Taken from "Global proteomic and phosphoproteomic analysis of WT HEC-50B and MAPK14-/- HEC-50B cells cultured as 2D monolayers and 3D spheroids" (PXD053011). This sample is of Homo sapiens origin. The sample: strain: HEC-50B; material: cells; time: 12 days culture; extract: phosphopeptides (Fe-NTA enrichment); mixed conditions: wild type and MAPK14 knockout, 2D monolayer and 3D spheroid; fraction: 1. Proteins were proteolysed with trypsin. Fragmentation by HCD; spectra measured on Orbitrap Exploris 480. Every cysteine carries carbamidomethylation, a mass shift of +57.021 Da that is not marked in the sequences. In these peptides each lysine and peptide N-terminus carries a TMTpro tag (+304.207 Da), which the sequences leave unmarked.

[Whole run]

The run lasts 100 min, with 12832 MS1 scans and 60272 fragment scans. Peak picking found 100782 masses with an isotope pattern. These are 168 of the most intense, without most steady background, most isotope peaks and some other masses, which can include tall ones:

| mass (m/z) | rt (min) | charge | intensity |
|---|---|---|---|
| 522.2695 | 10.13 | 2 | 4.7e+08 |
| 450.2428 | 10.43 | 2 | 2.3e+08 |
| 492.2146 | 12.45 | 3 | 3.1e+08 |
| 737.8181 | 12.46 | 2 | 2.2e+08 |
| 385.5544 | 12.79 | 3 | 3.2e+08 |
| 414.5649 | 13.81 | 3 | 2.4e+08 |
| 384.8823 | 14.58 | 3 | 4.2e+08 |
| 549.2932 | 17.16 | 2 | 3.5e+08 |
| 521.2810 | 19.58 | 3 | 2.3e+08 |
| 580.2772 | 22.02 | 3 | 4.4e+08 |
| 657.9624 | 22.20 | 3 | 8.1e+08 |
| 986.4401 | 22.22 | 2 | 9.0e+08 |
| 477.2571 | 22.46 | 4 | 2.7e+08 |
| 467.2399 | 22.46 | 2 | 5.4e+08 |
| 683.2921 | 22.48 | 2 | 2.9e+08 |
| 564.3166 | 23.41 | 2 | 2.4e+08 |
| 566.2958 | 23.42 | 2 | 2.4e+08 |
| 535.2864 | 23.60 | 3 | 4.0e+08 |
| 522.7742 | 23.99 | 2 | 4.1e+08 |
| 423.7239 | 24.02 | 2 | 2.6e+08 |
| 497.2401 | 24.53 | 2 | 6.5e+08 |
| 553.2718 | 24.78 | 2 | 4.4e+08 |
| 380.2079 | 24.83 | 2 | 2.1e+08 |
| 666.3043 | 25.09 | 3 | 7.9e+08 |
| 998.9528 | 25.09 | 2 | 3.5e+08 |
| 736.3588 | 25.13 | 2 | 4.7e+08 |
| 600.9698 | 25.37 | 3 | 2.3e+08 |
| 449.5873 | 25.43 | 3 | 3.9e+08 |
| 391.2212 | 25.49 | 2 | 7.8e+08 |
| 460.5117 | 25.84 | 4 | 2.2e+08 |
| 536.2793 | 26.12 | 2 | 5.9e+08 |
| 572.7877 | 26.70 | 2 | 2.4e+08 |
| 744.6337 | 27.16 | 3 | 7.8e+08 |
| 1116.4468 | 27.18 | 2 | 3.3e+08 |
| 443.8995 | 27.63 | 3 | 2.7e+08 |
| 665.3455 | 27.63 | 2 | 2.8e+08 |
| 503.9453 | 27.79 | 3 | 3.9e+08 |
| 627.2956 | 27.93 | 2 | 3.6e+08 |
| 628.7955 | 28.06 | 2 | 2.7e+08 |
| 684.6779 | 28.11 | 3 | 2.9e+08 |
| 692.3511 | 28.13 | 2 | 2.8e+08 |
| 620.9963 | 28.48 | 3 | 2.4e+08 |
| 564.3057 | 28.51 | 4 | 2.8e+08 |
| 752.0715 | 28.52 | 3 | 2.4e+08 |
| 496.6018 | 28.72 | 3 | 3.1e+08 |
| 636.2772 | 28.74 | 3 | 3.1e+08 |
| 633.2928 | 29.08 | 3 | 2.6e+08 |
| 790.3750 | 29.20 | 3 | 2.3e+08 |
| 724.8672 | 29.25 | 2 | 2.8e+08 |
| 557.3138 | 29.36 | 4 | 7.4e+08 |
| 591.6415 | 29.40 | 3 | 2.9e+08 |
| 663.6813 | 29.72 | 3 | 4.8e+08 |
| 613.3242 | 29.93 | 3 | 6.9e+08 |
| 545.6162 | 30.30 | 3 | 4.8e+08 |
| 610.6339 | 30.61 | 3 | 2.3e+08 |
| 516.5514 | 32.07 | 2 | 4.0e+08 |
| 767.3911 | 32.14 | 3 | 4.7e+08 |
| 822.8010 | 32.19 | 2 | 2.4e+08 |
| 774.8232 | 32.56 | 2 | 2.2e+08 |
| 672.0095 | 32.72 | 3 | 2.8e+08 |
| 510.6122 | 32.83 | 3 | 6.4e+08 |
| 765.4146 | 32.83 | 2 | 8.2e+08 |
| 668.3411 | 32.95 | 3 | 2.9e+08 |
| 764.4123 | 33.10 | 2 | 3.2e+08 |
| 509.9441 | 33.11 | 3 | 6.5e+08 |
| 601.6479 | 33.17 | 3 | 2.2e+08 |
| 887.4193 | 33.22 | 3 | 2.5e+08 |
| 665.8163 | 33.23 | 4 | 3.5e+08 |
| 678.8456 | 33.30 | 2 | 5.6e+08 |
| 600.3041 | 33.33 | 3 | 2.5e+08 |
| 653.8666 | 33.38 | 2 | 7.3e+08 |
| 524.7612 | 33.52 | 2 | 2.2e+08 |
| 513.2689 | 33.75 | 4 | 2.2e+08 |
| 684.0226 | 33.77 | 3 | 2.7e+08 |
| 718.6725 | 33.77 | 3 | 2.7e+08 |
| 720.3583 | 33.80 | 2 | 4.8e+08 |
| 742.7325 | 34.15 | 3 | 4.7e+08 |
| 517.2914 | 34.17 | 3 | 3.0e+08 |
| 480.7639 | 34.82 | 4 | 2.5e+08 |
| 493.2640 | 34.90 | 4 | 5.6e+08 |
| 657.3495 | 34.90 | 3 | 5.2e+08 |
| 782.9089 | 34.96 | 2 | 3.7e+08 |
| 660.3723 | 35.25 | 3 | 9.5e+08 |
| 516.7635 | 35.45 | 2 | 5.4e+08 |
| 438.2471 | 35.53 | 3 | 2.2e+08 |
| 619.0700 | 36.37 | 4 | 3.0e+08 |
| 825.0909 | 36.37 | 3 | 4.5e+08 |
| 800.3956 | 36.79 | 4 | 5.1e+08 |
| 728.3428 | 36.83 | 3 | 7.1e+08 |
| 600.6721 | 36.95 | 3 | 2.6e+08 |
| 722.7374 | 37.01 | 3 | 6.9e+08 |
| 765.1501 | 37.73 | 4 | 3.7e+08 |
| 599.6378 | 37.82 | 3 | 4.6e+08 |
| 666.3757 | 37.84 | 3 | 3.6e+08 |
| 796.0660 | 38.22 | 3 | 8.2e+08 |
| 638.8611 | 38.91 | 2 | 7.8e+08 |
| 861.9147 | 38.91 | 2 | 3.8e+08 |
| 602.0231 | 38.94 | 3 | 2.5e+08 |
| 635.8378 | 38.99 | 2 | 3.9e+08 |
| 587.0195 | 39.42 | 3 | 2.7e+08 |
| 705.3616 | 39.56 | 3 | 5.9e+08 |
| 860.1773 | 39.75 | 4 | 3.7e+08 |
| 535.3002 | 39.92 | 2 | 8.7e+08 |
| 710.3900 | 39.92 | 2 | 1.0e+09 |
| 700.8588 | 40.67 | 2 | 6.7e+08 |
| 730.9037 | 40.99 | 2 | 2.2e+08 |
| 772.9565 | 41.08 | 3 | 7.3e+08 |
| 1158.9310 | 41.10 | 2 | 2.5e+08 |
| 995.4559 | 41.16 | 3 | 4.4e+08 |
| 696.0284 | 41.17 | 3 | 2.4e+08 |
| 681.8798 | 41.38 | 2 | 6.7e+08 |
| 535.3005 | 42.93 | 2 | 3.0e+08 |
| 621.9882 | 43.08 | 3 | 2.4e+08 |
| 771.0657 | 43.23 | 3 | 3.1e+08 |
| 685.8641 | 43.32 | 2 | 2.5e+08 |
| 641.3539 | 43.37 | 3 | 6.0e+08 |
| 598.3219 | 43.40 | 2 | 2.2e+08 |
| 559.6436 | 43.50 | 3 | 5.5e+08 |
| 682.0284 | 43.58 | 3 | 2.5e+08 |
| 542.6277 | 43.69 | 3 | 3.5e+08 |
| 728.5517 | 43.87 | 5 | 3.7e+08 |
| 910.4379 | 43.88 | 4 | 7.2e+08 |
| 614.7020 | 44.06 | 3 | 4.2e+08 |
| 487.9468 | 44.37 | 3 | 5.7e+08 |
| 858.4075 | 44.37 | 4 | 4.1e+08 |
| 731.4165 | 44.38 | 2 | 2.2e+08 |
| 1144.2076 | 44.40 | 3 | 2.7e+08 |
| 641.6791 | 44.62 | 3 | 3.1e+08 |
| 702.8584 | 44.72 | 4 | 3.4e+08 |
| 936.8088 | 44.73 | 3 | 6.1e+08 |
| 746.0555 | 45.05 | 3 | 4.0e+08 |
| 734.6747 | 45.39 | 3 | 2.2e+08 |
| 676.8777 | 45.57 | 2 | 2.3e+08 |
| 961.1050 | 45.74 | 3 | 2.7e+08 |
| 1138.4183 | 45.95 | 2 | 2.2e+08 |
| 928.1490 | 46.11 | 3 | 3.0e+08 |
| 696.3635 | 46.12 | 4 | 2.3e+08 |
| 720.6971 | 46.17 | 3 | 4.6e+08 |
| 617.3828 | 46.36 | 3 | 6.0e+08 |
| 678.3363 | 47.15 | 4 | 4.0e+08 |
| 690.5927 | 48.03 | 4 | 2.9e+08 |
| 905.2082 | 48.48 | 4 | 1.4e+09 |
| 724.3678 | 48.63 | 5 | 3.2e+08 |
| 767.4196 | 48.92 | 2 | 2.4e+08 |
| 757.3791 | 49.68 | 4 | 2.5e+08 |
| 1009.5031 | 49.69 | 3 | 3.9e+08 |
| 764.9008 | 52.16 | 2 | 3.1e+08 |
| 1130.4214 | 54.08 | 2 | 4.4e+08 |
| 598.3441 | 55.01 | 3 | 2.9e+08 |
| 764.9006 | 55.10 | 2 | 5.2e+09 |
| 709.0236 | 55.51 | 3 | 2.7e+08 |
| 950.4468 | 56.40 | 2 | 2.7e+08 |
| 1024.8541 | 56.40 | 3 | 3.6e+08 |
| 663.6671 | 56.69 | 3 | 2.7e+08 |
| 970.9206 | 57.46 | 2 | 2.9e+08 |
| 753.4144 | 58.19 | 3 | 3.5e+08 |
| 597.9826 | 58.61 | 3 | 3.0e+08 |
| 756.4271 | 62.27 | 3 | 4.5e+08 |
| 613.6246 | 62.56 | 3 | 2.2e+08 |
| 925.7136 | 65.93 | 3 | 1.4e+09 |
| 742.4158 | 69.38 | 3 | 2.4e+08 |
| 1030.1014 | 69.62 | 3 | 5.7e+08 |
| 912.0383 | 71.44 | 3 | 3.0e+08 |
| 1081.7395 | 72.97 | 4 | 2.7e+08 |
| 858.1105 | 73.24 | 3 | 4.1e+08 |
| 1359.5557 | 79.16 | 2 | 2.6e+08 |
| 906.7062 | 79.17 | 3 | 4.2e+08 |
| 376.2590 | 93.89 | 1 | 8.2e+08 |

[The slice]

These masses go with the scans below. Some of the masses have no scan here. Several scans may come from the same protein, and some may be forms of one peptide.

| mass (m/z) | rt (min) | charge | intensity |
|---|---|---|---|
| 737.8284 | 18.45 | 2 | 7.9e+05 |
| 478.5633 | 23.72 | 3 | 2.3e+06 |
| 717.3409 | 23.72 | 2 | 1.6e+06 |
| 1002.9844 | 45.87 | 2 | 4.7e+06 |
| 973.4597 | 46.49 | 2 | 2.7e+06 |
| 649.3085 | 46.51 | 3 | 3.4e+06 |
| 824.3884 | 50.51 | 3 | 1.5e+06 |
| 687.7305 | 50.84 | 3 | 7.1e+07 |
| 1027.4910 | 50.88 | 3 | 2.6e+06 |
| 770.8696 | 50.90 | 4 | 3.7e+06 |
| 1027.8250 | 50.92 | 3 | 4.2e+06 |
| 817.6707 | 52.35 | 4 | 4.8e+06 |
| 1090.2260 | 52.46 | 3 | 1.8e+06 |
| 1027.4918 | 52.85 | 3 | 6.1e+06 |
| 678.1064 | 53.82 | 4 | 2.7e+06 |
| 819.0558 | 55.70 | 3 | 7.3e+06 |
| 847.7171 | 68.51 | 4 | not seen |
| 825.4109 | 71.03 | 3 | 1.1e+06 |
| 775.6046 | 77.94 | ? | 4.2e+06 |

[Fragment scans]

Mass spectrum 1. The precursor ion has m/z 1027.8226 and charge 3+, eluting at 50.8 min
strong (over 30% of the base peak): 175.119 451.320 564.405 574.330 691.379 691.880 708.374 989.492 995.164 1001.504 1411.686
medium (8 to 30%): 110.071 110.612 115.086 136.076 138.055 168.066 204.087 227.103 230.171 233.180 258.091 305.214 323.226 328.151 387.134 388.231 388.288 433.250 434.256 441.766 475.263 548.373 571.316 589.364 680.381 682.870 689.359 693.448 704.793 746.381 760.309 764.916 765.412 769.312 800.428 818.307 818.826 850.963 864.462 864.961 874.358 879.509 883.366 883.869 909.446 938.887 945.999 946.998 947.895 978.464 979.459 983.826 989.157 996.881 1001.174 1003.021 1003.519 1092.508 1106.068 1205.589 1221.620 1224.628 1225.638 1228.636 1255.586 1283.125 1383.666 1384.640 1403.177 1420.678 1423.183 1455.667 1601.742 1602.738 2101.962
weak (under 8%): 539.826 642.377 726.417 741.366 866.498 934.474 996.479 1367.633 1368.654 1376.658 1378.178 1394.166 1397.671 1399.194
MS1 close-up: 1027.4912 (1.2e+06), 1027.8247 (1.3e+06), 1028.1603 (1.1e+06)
Assignments: {"175.119": "y1 +R", "388.231": "y4 +GGV", "475.263": "y5 +S", "574.330": "y6 +V", "689.359": "y7 +D", "746.381": "y8 +G", "909.446": "y9 +Y", "589.364": "b3 +NGL", "726.417": "b4 +H", "441.766": "b5 2+ +R", "539.826": "b7 2+ +PV", "691.379": "b10 2+ +STD", "764.916": "b11 2+ +F", "800.428": "b12 2+ +A", "864.462": "b13 2+ +Q", "945.999": "b14 2+ +Y", "1003.021": "b15 2+ +N", "978.464": "y10-H3PO4", "1092.508": "y11-H3PO4", "1601.742": "y15-H3PO4", "433.250": "b5-NH3 2+", "682.870": "b10-NH3 2+", "110.071": "immonium H", "136.076": "immonium Y", "305.214": "cleaved tag", "691.880": "b10 2+ M+1", "765.412": "b11 2+ M+1", "864.961": "b13 2+ M+1", "979.459": "y10-H3PO4 M+1", "1003.519": "b15 2+ M+1", "1602.738": "y15-H3PO4 M+1"}
Assignment: NGLHRPVSTDFAQYNS(+79.97)YGDVSGGVR via the M+1 peak
Estimated confidence: 98%
Protein: Actin-binding LIM protein 1 (ABLIM1, O14639)

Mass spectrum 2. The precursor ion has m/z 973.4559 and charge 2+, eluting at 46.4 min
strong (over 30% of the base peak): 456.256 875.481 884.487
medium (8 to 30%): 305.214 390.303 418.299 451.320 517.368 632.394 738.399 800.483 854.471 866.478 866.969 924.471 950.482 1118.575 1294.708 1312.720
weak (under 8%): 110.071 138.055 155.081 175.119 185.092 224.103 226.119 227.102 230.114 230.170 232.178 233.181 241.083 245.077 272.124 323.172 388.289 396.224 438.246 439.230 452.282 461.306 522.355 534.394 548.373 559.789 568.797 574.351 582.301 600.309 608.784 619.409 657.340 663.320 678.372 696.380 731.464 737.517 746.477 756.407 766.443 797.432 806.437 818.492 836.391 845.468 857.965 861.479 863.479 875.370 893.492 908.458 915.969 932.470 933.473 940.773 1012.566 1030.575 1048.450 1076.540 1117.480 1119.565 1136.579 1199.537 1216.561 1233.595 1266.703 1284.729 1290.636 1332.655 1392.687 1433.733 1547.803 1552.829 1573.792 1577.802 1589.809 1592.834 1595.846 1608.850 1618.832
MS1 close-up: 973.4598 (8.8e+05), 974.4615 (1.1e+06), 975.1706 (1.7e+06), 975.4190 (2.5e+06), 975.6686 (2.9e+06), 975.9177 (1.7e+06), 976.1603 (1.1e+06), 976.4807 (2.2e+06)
Assignments: {"175.119": "y1 +R", "456.256": "y4 +PPS", "1048.450": "y9", "418.299": "b1 +L", "517.368": "b2 +V", "632.394": "b3 +D", "731.464": "b4 +V", "438.246": "y4-H2O", "439.230": "y4-NH3", "582.301": "y6-H3PO4", "738.399": "y7-H3PO4", "950.482": "y9-H3PO4", "1117.480": "y10-H3PO4", "800.483": "b5-H3PO4", "1012.566": "b7-H3PO4", "1392.687": "b10-H3PO4", "390.303": "a1", "924.471": "prec-H3PO4 2+", "305.214": "cleaved tag"}
Assignment: LVDVS(+79.97)PDRGS(+79.97)PPSR
Estimated confidence: 99%
Protein: G2 and S phase-expressed protein 1 (GTSE1, Q9NYZ3)

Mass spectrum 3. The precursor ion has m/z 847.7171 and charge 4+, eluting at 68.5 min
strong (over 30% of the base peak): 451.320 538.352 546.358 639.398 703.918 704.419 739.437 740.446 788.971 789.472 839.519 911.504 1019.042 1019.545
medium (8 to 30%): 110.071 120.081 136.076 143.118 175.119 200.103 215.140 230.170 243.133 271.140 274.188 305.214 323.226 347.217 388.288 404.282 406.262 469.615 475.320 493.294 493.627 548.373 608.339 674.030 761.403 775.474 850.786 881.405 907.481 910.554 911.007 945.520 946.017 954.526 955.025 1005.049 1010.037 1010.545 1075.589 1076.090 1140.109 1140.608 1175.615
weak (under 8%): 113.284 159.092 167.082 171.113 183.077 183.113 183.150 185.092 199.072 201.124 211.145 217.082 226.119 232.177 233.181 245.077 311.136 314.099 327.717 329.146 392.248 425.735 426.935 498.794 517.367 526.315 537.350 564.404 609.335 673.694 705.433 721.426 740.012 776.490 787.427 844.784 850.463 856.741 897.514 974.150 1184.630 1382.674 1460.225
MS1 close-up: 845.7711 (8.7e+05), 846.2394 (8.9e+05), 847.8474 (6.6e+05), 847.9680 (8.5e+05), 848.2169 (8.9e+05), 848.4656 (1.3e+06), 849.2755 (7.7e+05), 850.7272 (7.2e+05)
Assignments: {"451.320": "y1 +K", "538.352": "y2 +S", "639.398": "y3 +T", "740.446": "y4 +T", "839.519": "y5 +V", "910.554": "y6 +A", "404.282": "b1 +V", "475.320": "b2 +A", "546.358": "b5 2+ +PSK", "703.918": "b7 2+ +WE", "739.437": "b8 2+ +A", "788.971": "b9 2+ +V", "911.007": "b11 2+ +DE", "954.526": "b12 2+ +S", "1019.042": "b13 2+ +E", "1075.589": "b14 2+ +L", "1140.109": "b15 2+ +E", "1175.615": "b16 2+ +A", "537.350": "b5-H2O 2+", "945.520": "b12-H2O 2+", "946.017": "b12-NH3 2+", "1010.037": "b13-H2O 2+", "143.118": "int(AV-CO)", "167.082": "int(PS-H2O)", "171.113": "int(AV)", "183.113": "int(VT-H2O)", "185.092": "int(PS)", "199.072": "int(ES-H2O)", "200.103": "int(AQ)", "201.124": "int(VT)", "215.140": "int(EL-CO)", "217.082": "int(ES)", "243.133": "int(EL)", "245.077": "int(DE)", "271.140": "int(AQA)", "311.136": "int(EAQ-H2O)", "329.146": "int(EAQ)", "159.092": "immonium W", "305.214": "cleaved tag", "704.419": "b7 2+ M+1", "789.472": "b9 2+ M+1", "911.504": "b11 2+ M+1", "955.025": "b12 2+ M+1", "1010.545": "b13-H2O 2+ M+1", "1019.545": "b13 2+ M+1", "1076.090": "b14 2+ M+1", "1140.608": "b15 2+ M+1"}
Assignment: VAPSKWEAVDESELEAQAVTTSK
Estimated confidence: 99%
Protein: U2 snRNP-associated SURP motif-containing protein (U2SURP, O15042)

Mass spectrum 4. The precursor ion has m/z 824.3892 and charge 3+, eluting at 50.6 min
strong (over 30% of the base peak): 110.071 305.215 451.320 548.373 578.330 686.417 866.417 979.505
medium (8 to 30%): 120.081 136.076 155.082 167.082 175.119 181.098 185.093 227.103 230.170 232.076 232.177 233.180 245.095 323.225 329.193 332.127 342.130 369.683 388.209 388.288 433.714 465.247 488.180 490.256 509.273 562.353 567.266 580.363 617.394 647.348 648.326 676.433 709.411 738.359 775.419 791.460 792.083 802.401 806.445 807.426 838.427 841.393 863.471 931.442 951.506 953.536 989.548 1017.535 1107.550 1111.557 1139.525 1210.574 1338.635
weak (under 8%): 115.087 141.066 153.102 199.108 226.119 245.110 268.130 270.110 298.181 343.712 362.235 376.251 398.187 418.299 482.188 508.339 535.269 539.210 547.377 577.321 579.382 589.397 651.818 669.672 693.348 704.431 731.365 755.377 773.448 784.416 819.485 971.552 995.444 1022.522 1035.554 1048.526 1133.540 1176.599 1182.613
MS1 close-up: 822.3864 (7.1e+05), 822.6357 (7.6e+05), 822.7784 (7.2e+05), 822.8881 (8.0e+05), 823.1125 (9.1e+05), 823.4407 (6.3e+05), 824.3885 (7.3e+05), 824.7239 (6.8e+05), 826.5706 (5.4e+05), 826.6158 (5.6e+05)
Assignments: {"451.320": "y1 +K", "548.373": "y2 +P", "802.401": "y4 +SS(+79.97)", "1133.540": "y7 +PM(+15.99)S", "567.266": "y7 2+", "465.247": "b1 +C", "578.330": "b2 +L", "738.359": "b3 +C", "866.417": "b4 +Q", "979.505": "b5 +L", "1139.525": "b6 +C", "1210.574": "b7 +A", "1338.635": "b8 +Q", "617.394": "y3-H3PO4", "704.431": "y4-H3PO4", "791.460": "y5-H3PO4", "1035.554": "y7-H3PO4", "535.269": "y7-CH4SO 2+", "995.444": "y14-NH3 2+", "838.427": "a4", "951.506": "a5", "332.127": "int(PM(+15.99)S)", "305.215": "cleaved tag"}
Assignment: CLCQLCAQPM(+15.99)SSS(+79.97)PK
Estimated confidence: 90%
Not ruled out: CLCQLCAQPM(+15.99)SS(+79.97)SPK - 5%
The site of the modification is ambiguous.
Protein: Actin-binding LIM protein 1 (ABLIM1, O14639)

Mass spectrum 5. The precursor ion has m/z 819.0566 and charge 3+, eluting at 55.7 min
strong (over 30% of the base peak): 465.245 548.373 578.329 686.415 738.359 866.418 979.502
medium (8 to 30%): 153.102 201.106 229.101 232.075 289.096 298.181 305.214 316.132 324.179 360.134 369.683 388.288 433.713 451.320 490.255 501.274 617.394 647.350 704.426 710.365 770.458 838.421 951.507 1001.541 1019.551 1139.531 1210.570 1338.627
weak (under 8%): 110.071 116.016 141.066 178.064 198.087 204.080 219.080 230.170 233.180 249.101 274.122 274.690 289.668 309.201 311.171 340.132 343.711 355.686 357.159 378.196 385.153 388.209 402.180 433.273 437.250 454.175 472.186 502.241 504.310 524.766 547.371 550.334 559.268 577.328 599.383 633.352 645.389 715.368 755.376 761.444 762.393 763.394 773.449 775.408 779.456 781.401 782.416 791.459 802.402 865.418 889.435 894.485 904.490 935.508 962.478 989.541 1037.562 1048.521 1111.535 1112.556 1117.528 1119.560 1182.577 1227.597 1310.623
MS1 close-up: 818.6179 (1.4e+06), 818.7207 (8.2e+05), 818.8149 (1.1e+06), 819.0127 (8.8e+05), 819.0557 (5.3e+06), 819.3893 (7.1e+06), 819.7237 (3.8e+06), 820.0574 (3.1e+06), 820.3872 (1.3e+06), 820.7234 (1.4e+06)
Compared with scan 4, the neutral mass is about 16.00 Da lighter. Recurring here: scan 4's b4, b5, b6, b7, b8, y1, y2 and y4. Moved by the same mass, divided by the ion's charge: scan 4's y7 to 1117.528, y7 2+ to 559.268.
Assignments: {"451.320": "y1 +K", "548.373": "y2 +P", "274.690": "y2 2+", "715.368": "y3 +S(+79.97)", "802.402": "y4 +S", "889.435": "y5 +S", "1117.528": "y7 +PM", "559.268": "y7 2+", "465.245": "b1 +C", "578.329": "b2 +L", "738.359": "b3 +C", "866.418": "b4 +Q", "979.502": "b5 +L", "1139.531": "b6 +C", "1210.570": "b7 +A", "1338.627": "b8 +Q", "617.394": "y3-H3PO4", "309.201": "y3-H3PO4 2+", "704.426": "y4-H3PO4", "791.459": "y5-H3PO4", "1019.551": "y7-H3PO4", "962.478": "b5-NH3", "437.250": "a1", "550.334": "a2", "710.365": "a3", "838.421": "a4", "951.507": "a5", "1111.535": "a6", "1182.577": "a7", "201.106": "int(PM-CO)", "204.080": "int(CA-CO)", "219.080": "int(MS)", "229.101": "int(PM)", "232.075": "int(CA)", "274.122": "int(LC)", "289.096": "int(CQ)", "316.132": "int(PMS)", "357.159": "int(QPM)", "360.134": "int(CAQ)", "402.180": "int(LCQ)", "305.214": "cleaved tag"}
Assignment: CLCQLCAQPMSSS(+79.97)PK
Estimated confidence: 99%
Protein: Actin-binding LIM protein 1 (ABLIM1, O14639)

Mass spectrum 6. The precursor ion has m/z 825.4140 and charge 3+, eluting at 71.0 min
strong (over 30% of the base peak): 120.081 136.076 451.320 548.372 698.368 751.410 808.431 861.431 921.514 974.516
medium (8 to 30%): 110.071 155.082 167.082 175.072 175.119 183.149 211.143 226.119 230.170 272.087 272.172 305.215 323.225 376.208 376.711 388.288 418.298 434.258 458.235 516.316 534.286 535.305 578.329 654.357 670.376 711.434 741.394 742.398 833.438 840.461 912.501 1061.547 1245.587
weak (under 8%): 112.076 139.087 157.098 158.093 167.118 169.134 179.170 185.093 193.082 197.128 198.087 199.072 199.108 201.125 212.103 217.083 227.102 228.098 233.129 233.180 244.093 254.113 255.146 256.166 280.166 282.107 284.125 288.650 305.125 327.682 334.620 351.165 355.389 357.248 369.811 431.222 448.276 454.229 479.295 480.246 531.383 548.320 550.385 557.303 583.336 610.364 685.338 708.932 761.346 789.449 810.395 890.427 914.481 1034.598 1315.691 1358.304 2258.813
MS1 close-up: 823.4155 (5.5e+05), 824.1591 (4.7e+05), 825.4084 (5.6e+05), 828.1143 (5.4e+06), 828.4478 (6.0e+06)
Assignments: {"175.119": "y1 +R", "272.172": "y2 +P", "458.235": "y4 +GE", "557.303": "y5 +V", "654.357": "y6 +P", "327.682": "y6 2+", "751.410": "y7 +P", "376.208": "y7 2+", "808.431": "y8 +G", "921.514": "y9 +L", "1034.598": "y10 +L", "434.258": "b1 +E", "535.305": "b2 +T", "698.368": "b3 +Y", "861.431": "b4 +Y", "974.516": "b5 +L", "1061.547": "b6 +S", "158.093": "y1-NH3", "255.146": "y2-NH3", "1315.691": "y13-H3PO4", "1245.587": "b8-H3PO4", "670.376": "a3", "833.438": "a4", "155.082": "int(GP)", "157.098": "int(VG)", "169.134": "int(PV-CO)", "183.149": "int(PL-CO)", "197.128": "int(PV)", "199.108": "int(EP-CO)", "201.125": "int(LS)", "211.143": "int(PL)", "227.102": "int(EP)", "284.125": "int(GEP)", "480.246": "int(PPVGE)", "136.076": "immonium Y", "305.215": "cleaved tag"}
Assignment: ETYYLSDS(+79.97)PLLGPPVGEPR
Estimated confidence: 99%
Protein: G2 and S phase-expressed protein 1 (GTSE1, Q9NYZ3)

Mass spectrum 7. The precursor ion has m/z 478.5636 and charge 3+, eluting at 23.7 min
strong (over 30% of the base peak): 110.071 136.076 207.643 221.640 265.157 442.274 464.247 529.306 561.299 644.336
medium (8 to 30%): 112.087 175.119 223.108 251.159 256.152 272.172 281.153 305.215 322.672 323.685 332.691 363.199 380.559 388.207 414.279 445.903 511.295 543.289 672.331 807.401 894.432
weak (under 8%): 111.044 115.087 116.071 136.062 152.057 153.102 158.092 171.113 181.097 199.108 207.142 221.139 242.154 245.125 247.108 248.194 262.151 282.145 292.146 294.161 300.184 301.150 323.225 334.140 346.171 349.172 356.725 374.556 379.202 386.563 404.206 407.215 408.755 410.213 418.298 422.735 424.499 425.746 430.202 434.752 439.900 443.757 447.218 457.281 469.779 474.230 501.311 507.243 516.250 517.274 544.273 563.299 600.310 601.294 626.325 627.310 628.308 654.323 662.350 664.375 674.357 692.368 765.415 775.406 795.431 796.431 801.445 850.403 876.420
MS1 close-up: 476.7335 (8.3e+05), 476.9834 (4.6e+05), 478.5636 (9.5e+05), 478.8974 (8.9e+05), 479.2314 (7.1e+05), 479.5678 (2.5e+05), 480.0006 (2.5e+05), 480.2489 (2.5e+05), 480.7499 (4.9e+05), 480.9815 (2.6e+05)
Assignments: {"175.119": "y1 +R", "262.151": "y2 +S", "363.199": "y3 +T", "464.247": "y4 +T", "561.299": "y5 +P", "281.153": "y5 2+", "442.274": "b1 +H", "221.640": "b1 2+", "529.306": "b2 +S", "265.157": "b2 2+", "692.368": "b3 +Y", "158.092": "y1-NH3", "245.125": "y2-NH3", "346.171": "y3-NH3", "447.218": "y4-NH3", "543.289": "y5-H2O", "544.273": "y5-NH3", "644.336": "y6-H3PO4", "322.672": "y6-H3PO4 2+", "807.401": "y7-H3PO4", "404.206": "y7-H3PO4 2+", "894.432": "y8-H3PO4", "511.295": "b2-H2O", "256.152": "b2-H2O 2+", "674.357": "b3-H2O", "775.406": "b4-H3PO4", "388.207": "b4-H3PO4 2+", "414.279": "a1", "501.311": "a2", "664.375": "a3", "445.903": "prec-H3PO4 3+", "171.113": "int(PT-CO)", "181.097": "int(PT-H2O)", "199.108": "int(PT)", "110.071": "immonium H", "112.087": "immonium R-NH3", "136.076": "immonium Y", "305.215": "cleaved tag"}
Assignment: HSYT(+79.97)PTTSR
Estimated confidence: 99%
Protein: Actin-binding LIM protein 1 (ABLIM1, O14639)

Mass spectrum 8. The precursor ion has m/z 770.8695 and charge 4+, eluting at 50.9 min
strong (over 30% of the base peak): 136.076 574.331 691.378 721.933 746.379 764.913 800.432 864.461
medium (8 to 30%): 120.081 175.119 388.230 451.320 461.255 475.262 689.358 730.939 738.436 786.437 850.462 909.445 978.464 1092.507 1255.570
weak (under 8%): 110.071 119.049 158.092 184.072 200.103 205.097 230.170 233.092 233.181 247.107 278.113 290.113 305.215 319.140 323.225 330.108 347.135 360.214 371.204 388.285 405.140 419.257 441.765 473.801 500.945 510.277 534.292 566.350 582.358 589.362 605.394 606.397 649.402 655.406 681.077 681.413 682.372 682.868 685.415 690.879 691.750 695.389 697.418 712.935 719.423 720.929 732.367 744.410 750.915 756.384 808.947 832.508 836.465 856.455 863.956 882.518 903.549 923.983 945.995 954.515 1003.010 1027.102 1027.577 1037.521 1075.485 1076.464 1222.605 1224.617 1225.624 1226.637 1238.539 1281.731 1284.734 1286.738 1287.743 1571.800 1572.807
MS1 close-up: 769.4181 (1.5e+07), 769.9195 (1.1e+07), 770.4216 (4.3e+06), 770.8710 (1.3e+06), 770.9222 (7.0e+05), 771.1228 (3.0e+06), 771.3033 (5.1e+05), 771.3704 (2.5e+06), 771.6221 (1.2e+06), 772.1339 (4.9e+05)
Assignments: {"175.119": "y1 +R", "388.230": "y4 +GGV", "475.262": "y5 +S", "574.331": "y6 +V", "689.358": "y7 +D", "746.379": "y8 +G", "909.445": "y9 +Y", "419.257": "b1 +N", "589.362": "b3 +GL", "882.518": "b5 +HR", "441.765": "b5 2+", "691.378": "b10 2+", "461.255": "b10 3+", "764.913": "b11 2+ +F", "510.277": "b11 3+", "800.432": "b12 2+ +A", "864.461": "b13 2+ +Q", "945.995": "b14 2+ +Y", "1003.010": "b15 2+ +N", "158.092": "y1-NH3", "371.204": "y4-NH3", "978.464": "y10-H3PO4", "1092.507": "y11-H3PO4", "1255.570": "y12-H3PO4", "682.372": "b10-H2O 2+", "682.868": "b10-NH3 2+", "1037.521": "b16-H3PO4 2+", "200.103": "int(AQ)", "278.113": "int(YN)", "110.071": "immonium H", "120.081": "immonium F", "136.076": "immonium Y", "305.215": "cleaved tag"}
Assignment: NGLHRPVSTDFAQYNS(+79.97)YGDVSGGVR
Estimated confidence: 99%
Protein: Actin-binding LIM protein 1 (ABLIM1, O14639)

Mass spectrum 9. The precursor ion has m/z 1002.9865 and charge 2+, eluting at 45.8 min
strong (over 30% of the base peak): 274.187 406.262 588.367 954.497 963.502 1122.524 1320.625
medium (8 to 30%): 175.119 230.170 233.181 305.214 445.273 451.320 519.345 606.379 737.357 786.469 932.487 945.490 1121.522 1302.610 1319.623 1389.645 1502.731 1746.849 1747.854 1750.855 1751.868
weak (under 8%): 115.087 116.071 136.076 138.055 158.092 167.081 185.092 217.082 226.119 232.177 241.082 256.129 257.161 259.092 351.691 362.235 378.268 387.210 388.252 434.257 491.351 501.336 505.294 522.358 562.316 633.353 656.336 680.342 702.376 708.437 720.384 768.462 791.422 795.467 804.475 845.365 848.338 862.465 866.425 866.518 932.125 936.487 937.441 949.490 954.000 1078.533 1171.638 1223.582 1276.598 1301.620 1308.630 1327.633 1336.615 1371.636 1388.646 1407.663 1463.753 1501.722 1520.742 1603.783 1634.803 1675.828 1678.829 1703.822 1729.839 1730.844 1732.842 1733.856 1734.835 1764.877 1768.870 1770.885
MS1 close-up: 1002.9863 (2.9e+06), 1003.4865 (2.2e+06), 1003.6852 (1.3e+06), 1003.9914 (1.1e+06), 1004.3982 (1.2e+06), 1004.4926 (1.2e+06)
Assignments: {"175.119": "y1 +R", "274.187": "y2 +V", "680.342": "y5 +YQD", "737.357": "y6 +G", "937.441": "y8 +AE", "1121.522": "y10 +PS", "1319.623": "y12 +PT", "406.262": "b1 +T", "519.345": "b2 +L", "158.092": "y1-NH3", "257.161": "y2-NH3", "1301.620": "y12-H2O", "1388.646": "y13-H3PO4", "1501.722": "y14-H3PO4", "501.336": "b2-H2O", "588.367": "b3-H3PO4", "786.469": "b5-H3PO4", "378.268": "a1", "491.351": "a2", "954.000": "prec-H3PO4 2+", "256.129": "int(PSA)", "136.076": "immonium Y", "305.214": "cleaved tag"}
Assignment: TLS(+79.97)PTPSAEGYQDVR
Estimated confidence: 98%
Protein: Actin-binding LIM protein 1 (ABLIM1, O14639)

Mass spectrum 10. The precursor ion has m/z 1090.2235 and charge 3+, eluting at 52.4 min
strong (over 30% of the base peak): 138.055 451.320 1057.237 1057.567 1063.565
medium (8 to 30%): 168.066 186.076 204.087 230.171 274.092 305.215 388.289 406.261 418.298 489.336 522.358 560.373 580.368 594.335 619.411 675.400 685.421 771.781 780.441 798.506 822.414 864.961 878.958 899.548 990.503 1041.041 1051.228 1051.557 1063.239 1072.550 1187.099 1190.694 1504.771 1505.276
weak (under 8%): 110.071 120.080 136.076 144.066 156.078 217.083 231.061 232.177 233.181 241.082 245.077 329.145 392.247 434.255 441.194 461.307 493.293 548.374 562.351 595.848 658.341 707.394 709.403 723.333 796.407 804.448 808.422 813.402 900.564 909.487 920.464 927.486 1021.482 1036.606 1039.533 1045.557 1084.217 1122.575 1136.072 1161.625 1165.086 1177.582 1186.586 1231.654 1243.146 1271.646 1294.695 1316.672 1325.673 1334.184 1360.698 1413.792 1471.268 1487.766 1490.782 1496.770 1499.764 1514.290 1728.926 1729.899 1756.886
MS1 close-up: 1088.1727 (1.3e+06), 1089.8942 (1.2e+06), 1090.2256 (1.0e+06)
Assignments: {"451.320": "y1 +K", "522.358": "y2 +A", "685.421": "y3 +Y", "798.506": "y4 +I", "899.548": "y5 +T", "1036.606": "y6 +H", "1190.694": "y8 +PG", "595.848": "y8 2+", "406.261": "b1 +T", "493.293": "b2 +S", "796.407": "b5 +SES", "909.487": "b6 +I", "1072.550": "b7 +Y", "658.341": "b9 2+ +SR", "822.414": "b13 2+", "1756.886": "b14 +I", "878.958": "b14 2+", "927.486": "b15 2+ +P", "1413.792": "y11-H3PO4", "707.394": "y11-H3PO4 2+", "1271.646": "y21-NH3 2+", "813.402": "b13-H2O 2+", "990.503": "b17-H3PO4 2+", "1136.072": "b20-H3PO4 2+", "1186.586": "b21-H3PO4 2+", "1243.146": "b22-H3PO4 2+", "1057.237": "prec-H3PO4 3+", "1084.217": "prec-NH3 3+", "329.145": "int(PGSS)", "110.071": "immonium H", "136.076": "immonium Y", "305.215": "cleaved tag", "1057.567": "prec-H3PO4 3+ M+1"}
Assignment: TSSESIYSRPGSSIPGS(+79.97)PGHTIYAK via the M+1 peak
Estimated confidence: 99%
Protein: Actin-binding LIM protein 1 (ABLIM1, O14639)

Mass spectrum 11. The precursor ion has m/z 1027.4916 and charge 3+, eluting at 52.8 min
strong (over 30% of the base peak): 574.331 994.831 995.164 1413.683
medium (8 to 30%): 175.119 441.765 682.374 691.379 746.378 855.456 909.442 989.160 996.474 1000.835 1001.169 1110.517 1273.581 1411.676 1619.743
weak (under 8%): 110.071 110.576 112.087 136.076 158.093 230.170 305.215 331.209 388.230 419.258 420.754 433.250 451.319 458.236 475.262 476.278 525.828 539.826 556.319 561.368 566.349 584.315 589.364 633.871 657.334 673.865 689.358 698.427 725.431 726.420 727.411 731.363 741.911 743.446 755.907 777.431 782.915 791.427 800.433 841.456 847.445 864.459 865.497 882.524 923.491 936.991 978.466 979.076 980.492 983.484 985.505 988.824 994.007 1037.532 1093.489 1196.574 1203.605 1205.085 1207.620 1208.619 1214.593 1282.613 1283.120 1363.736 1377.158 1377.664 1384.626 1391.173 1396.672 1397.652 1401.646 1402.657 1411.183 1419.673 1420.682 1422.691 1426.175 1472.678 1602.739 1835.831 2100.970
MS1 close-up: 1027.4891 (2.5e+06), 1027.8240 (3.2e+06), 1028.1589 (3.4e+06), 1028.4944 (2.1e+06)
The same neutral mass as scan 8, in a different charge state, but 2 min later. A modification may sit on another residue here, which would move the fragments between the two sites. Shared peaks include that scan's b5 2+, y1, y4, y5, y6, y7, y8 and y9.
Assignments: {"175.119": "y1 +R", "331.209": "y3 +GV", "388.230": "y4 +G", "475.262": "y5 +S", "574.331": "y6 +V", "689.358": "y7 +D", "746.378": "y8 +G", "909.442": "y9 +Y", "996.474": "y10 +S", "1110.517": "y11 +N", "1273.581": "y12 +Y", "1401.646": "y13 +Q", "1472.678": "y14 +A", "1619.743": "y15 +F", "1835.831": "y17 +TD", "419.258": "b1 +N", "476.278": "b2 +G", "589.364": "b3 +L", "726.420": "b4 +H", "882.524": "b5 +R", "441.765": "b5 2+", "539.826": "b7 2+ +PV", "731.363": "b10 2+ +S(+79.97)TD", "158.093": "y1-NH3", "458.236": "y5-NH3", "556.319": "y6-H2O", "978.466": "y10-H2O", "1093.489": "y11-NH3", "2100.970": "y20-H3PO4", "1282.613": "y24-H3PO4 2+", "865.497": "b5-NH3", "433.250": "b5-NH3 2+", "1363.736": "b10-H3PO4", "682.374": "b10-H3PO4 2+", "755.907": "b11-H3PO4 2+", "791.427": "b12-H3PO4 2+", "855.456": "b13-H3PO4 2+", "936.991": "b14-H3PO4 2+", "994.007": "b15-H3PO4 2+", "1037.532": "b16-H3PO4 2+", "1205.085": "b19-H3PO4 2+", "561.368": "a3", "698.427": "a4", "994.831": "prec-H3PO4 3+", "110.071": "immonium H", "112.087": "immonium R-NH3", "136.076": "immonium Y", "305.215": "cleaved tag", "995.164": "prec-H3PO4 3+ M+1", "1283.120": "y24-H3PO4 2+ M+1", "1402.657": "y13 M+1"}
Assignment: NGLHRPVS(+79.97)TDFAQYNSYGDVSGGVR
Estimated confidence: 85%
Not ruled out: NGLHRPVST(+79.97)DFAQYNSYGDVSGGVR - 10%
The site of the modification is ambiguous.
Protein: Actin-binding LIM protein 1 (ABLIM1, O14639)

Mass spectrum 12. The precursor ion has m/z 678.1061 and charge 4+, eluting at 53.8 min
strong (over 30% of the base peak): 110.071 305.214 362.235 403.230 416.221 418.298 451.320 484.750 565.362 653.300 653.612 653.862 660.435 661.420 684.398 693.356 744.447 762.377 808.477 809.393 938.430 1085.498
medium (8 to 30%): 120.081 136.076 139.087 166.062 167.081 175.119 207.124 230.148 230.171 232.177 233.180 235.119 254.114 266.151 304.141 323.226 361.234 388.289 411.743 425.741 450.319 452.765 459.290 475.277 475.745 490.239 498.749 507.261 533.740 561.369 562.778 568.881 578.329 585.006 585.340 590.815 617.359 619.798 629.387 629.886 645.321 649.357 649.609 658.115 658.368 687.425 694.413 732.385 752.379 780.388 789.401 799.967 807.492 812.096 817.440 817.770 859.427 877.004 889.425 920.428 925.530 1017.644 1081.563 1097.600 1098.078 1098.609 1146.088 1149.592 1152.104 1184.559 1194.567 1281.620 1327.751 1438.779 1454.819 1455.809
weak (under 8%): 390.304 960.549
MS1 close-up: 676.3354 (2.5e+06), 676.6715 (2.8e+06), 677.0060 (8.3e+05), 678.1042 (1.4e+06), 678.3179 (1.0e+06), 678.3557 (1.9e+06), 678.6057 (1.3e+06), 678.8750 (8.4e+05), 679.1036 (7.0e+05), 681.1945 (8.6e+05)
Assignments: {"451.320": "y1 +K", "565.362": "y2 +N", "807.492": "y4 +LE", "687.425": "y9 2+", "744.447": "y10 2+ +N", "808.477": "y11 2+ +Q", "877.004": "y12 2+ +H", "585.006": "y12 3+", "925.530": "y13 2+ +P", "617.359": "y13 3+", "418.298": "b1 +L", "578.329": "b2 +C", "693.356": "b3 +D", "799.967": "y11-NH3 2+", "762.377": "b4-H3PO4", "859.427": "b5-H3PO4", "498.749": "b6-H3PO4 2+", "562.778": "b7-H3PO4 2+", "619.798": "b8-H3PO4 2+", "390.304": "a1", "653.612": "prec-H3PO4 4+", "110.071": "immonium H", "305.214": "cleaved tag", "585.340": "y12 3+ M+1", "653.862": "prec-H3PO4 4+ M+1"}
Assignment: LCDS(+79.97)PHQNLSRPLLENK
Estimated confidence: 99%
Protein: U2 snRNP-associated SURP motif-containing protein (U2SURP, O15042)

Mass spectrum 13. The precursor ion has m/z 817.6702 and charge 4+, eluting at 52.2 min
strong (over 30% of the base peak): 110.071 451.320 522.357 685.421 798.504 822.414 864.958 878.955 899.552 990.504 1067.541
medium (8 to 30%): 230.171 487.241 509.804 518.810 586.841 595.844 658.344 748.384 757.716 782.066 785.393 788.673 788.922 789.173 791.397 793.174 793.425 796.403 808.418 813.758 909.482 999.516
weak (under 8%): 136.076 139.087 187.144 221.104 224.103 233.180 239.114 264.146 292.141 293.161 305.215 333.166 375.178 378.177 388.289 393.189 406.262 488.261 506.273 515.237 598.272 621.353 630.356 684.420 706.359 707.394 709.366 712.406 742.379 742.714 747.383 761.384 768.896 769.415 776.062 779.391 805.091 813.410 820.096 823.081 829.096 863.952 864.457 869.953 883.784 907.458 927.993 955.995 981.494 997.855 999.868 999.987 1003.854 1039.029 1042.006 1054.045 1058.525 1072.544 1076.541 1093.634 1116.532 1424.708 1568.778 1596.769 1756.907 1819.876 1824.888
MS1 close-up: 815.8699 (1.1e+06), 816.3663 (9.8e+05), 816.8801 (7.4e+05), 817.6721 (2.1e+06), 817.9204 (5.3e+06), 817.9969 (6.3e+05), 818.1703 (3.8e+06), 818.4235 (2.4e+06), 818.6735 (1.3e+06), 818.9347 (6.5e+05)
Assignments: {"451.320": "y1 +K", "522.357": "y2 +A", "685.421": "y3 +Y", "798.504": "y4 +I", "899.552": "y5 +T", "518.810": "y6 2+ +H", "1093.634": "y7 +G", "595.844": "y8 2+ +P", "406.262": "b1 +T", "709.366": "b4 +SSE", "796.403": "b5 +S", "909.482": "b6 +I", "1072.544": "b7 +Y", "658.344": "b9 2+ +SR", "822.414": "b13 2+", "1756.907": "b14 +I", "878.955": "b14 2+", "955.995": "b16 2+ +PG", "1116.532": "b19 2+ +S(+79.97)PG", "509.804": "y6-H2O 2+", "586.841": "y8-H2O 2+", "630.356": "y9-H3PO4 2+", "707.394": "y11-H3PO4 2+", "747.383": "y11-H2O 2+", "869.953": "b14-H2O 2+", "990.504": "b17-H3PO4 2+", "1039.029": "b18-H3PO4 2+", "1067.541": "b19-H3PO4 2+", "793.174": "prec-H3PO4 4+", "813.410": "prec-NH3 4+", "221.104": "int(HT-H2O)", "239.114": "int(HT)", "292.141": "int(PGH)", "393.189": "int(PGHT)", "506.273": "int(PGHTI)", "110.071": "immonium H", "136.076": "immonium Y", "305.215": "cleaved tag", "793.425": "prec-H3PO4 4+ M+1"}
Assignment: TSSESIYSRPGSSIPGS(+79.97)PGHTIYAK
Estimated confidence: 99%
Protein: Actin-binding LIM protein 1 (ABLIM1, O14639)

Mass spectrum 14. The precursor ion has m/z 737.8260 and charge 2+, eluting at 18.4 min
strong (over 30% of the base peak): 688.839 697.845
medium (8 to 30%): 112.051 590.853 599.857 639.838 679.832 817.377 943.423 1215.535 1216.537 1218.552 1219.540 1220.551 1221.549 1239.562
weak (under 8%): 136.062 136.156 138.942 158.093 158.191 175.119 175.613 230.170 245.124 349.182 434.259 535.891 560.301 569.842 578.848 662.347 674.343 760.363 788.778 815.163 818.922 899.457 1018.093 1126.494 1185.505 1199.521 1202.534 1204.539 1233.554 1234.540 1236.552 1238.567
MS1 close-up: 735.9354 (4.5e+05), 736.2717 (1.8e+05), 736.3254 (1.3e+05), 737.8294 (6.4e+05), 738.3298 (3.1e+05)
Assignments: {"175.119": "y1 +R", "349.182": "y3 +SS", "760.363": "y7", "817.377": "y8 +G", "434.259": "b1 +E", "1126.494": "b8", "158.093": "y1-NH3", "245.124": "y2-NH3", "943.423": "y10-H3PO4", "560.301": "b3-H3PO4", "674.343": "b5-H3PO4", "899.457": "b7-H3PO4", "688.839": "prec-H3PO4 2+"}
Assignment: EGS(+79.97)GGPQESSR
Estimated confidence: 99%
Protein: Serine/threonine-protein kinase PAK 4 (PAK4, O96013)

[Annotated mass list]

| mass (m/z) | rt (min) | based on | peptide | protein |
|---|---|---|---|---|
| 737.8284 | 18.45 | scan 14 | EGS(+79.97)GGPQESSR | PAK4 |
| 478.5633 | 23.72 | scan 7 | HSYT(+79.97)PTTSR | ABLIM1 |
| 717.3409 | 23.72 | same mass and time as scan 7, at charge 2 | HSYT(+79.97)PTTSR | ABLIM1 |
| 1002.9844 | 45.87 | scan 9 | TLS(+79.97)PTPSAEGYQDVR | ABLIM1 |
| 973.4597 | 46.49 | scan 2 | LVDVS(+79.97)PDRGS(+79.97)PPSR | GTSE1 |
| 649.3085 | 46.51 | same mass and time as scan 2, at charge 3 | LVDVS(+79.97)PDRGS(+79.97)PPSR | GTSE1 |
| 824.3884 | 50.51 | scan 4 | CLCQLCAQPM(+15.99)SSS(+79.97)PK (site uncertain) | ABLIM1 |
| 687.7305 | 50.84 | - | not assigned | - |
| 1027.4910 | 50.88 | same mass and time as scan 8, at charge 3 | NGLHRPVSTDFAQYNS(+79.97)YGDVSGGVR | ABLIM1 |
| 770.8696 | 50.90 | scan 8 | NGLHRPVSTDFAQYNS(+79.97)YGDVSGGVR | ABLIM1 |
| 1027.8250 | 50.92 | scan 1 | NGLHRPVSTDFAQYNS(+79.97)YGDVSGGVR via the M+1 peak | ABLIM1 |
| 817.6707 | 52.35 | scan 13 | TSSESIYSRPGSSIPGS(+79.97)PGHTIYAK | ABLIM1 |
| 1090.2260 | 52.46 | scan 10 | TSSESIYSRPGSSIPGS(+79.97)PGHTIYAK via the M+1 peak | ABLIM1 |
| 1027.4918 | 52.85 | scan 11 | NGLHRPVS(+79.97)TDFAQYNSYGDVSGGVR (site uncertain) | ABLIM1 |
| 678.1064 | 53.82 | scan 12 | LCDS(+79.97)PHQNLSRPLLENK | U2SURP |
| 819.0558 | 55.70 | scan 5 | CLCQLCAQPMSSS(+79.97)PK | ABLIM1 |
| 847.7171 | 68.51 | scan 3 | VAPSKWEAVDESELEAQAVTTSK | U2SURP |
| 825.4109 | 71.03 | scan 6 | ETYYLSDS(+79.97)PLLGPPVGEPR | GTSE1 |
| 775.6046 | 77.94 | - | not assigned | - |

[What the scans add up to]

- Scans 1, 4, 5, 7, 8, 9, 10, 11 and 13: 5 peptides of Actin-binding LIM protein 1 (ABLIM1, O14639). These scans cover residues 204-218, 351-375, 429-443, 464-472 and 662-686 of its 778 residues.
- Scans 2 and 6: 2 peptides of G2 and S phase-expressed protein 1 (GTSE1, Q9NYZ3). These scans cover residues 164-182 and 590-603 of its 739 residues.
- Scans 3 and 12: 2 peptides of U2 snRNP-associated SURP motif-containing protein (U2SURP, O15042). These scans cover residues 64-80 and 756-778 of its 1029 residues.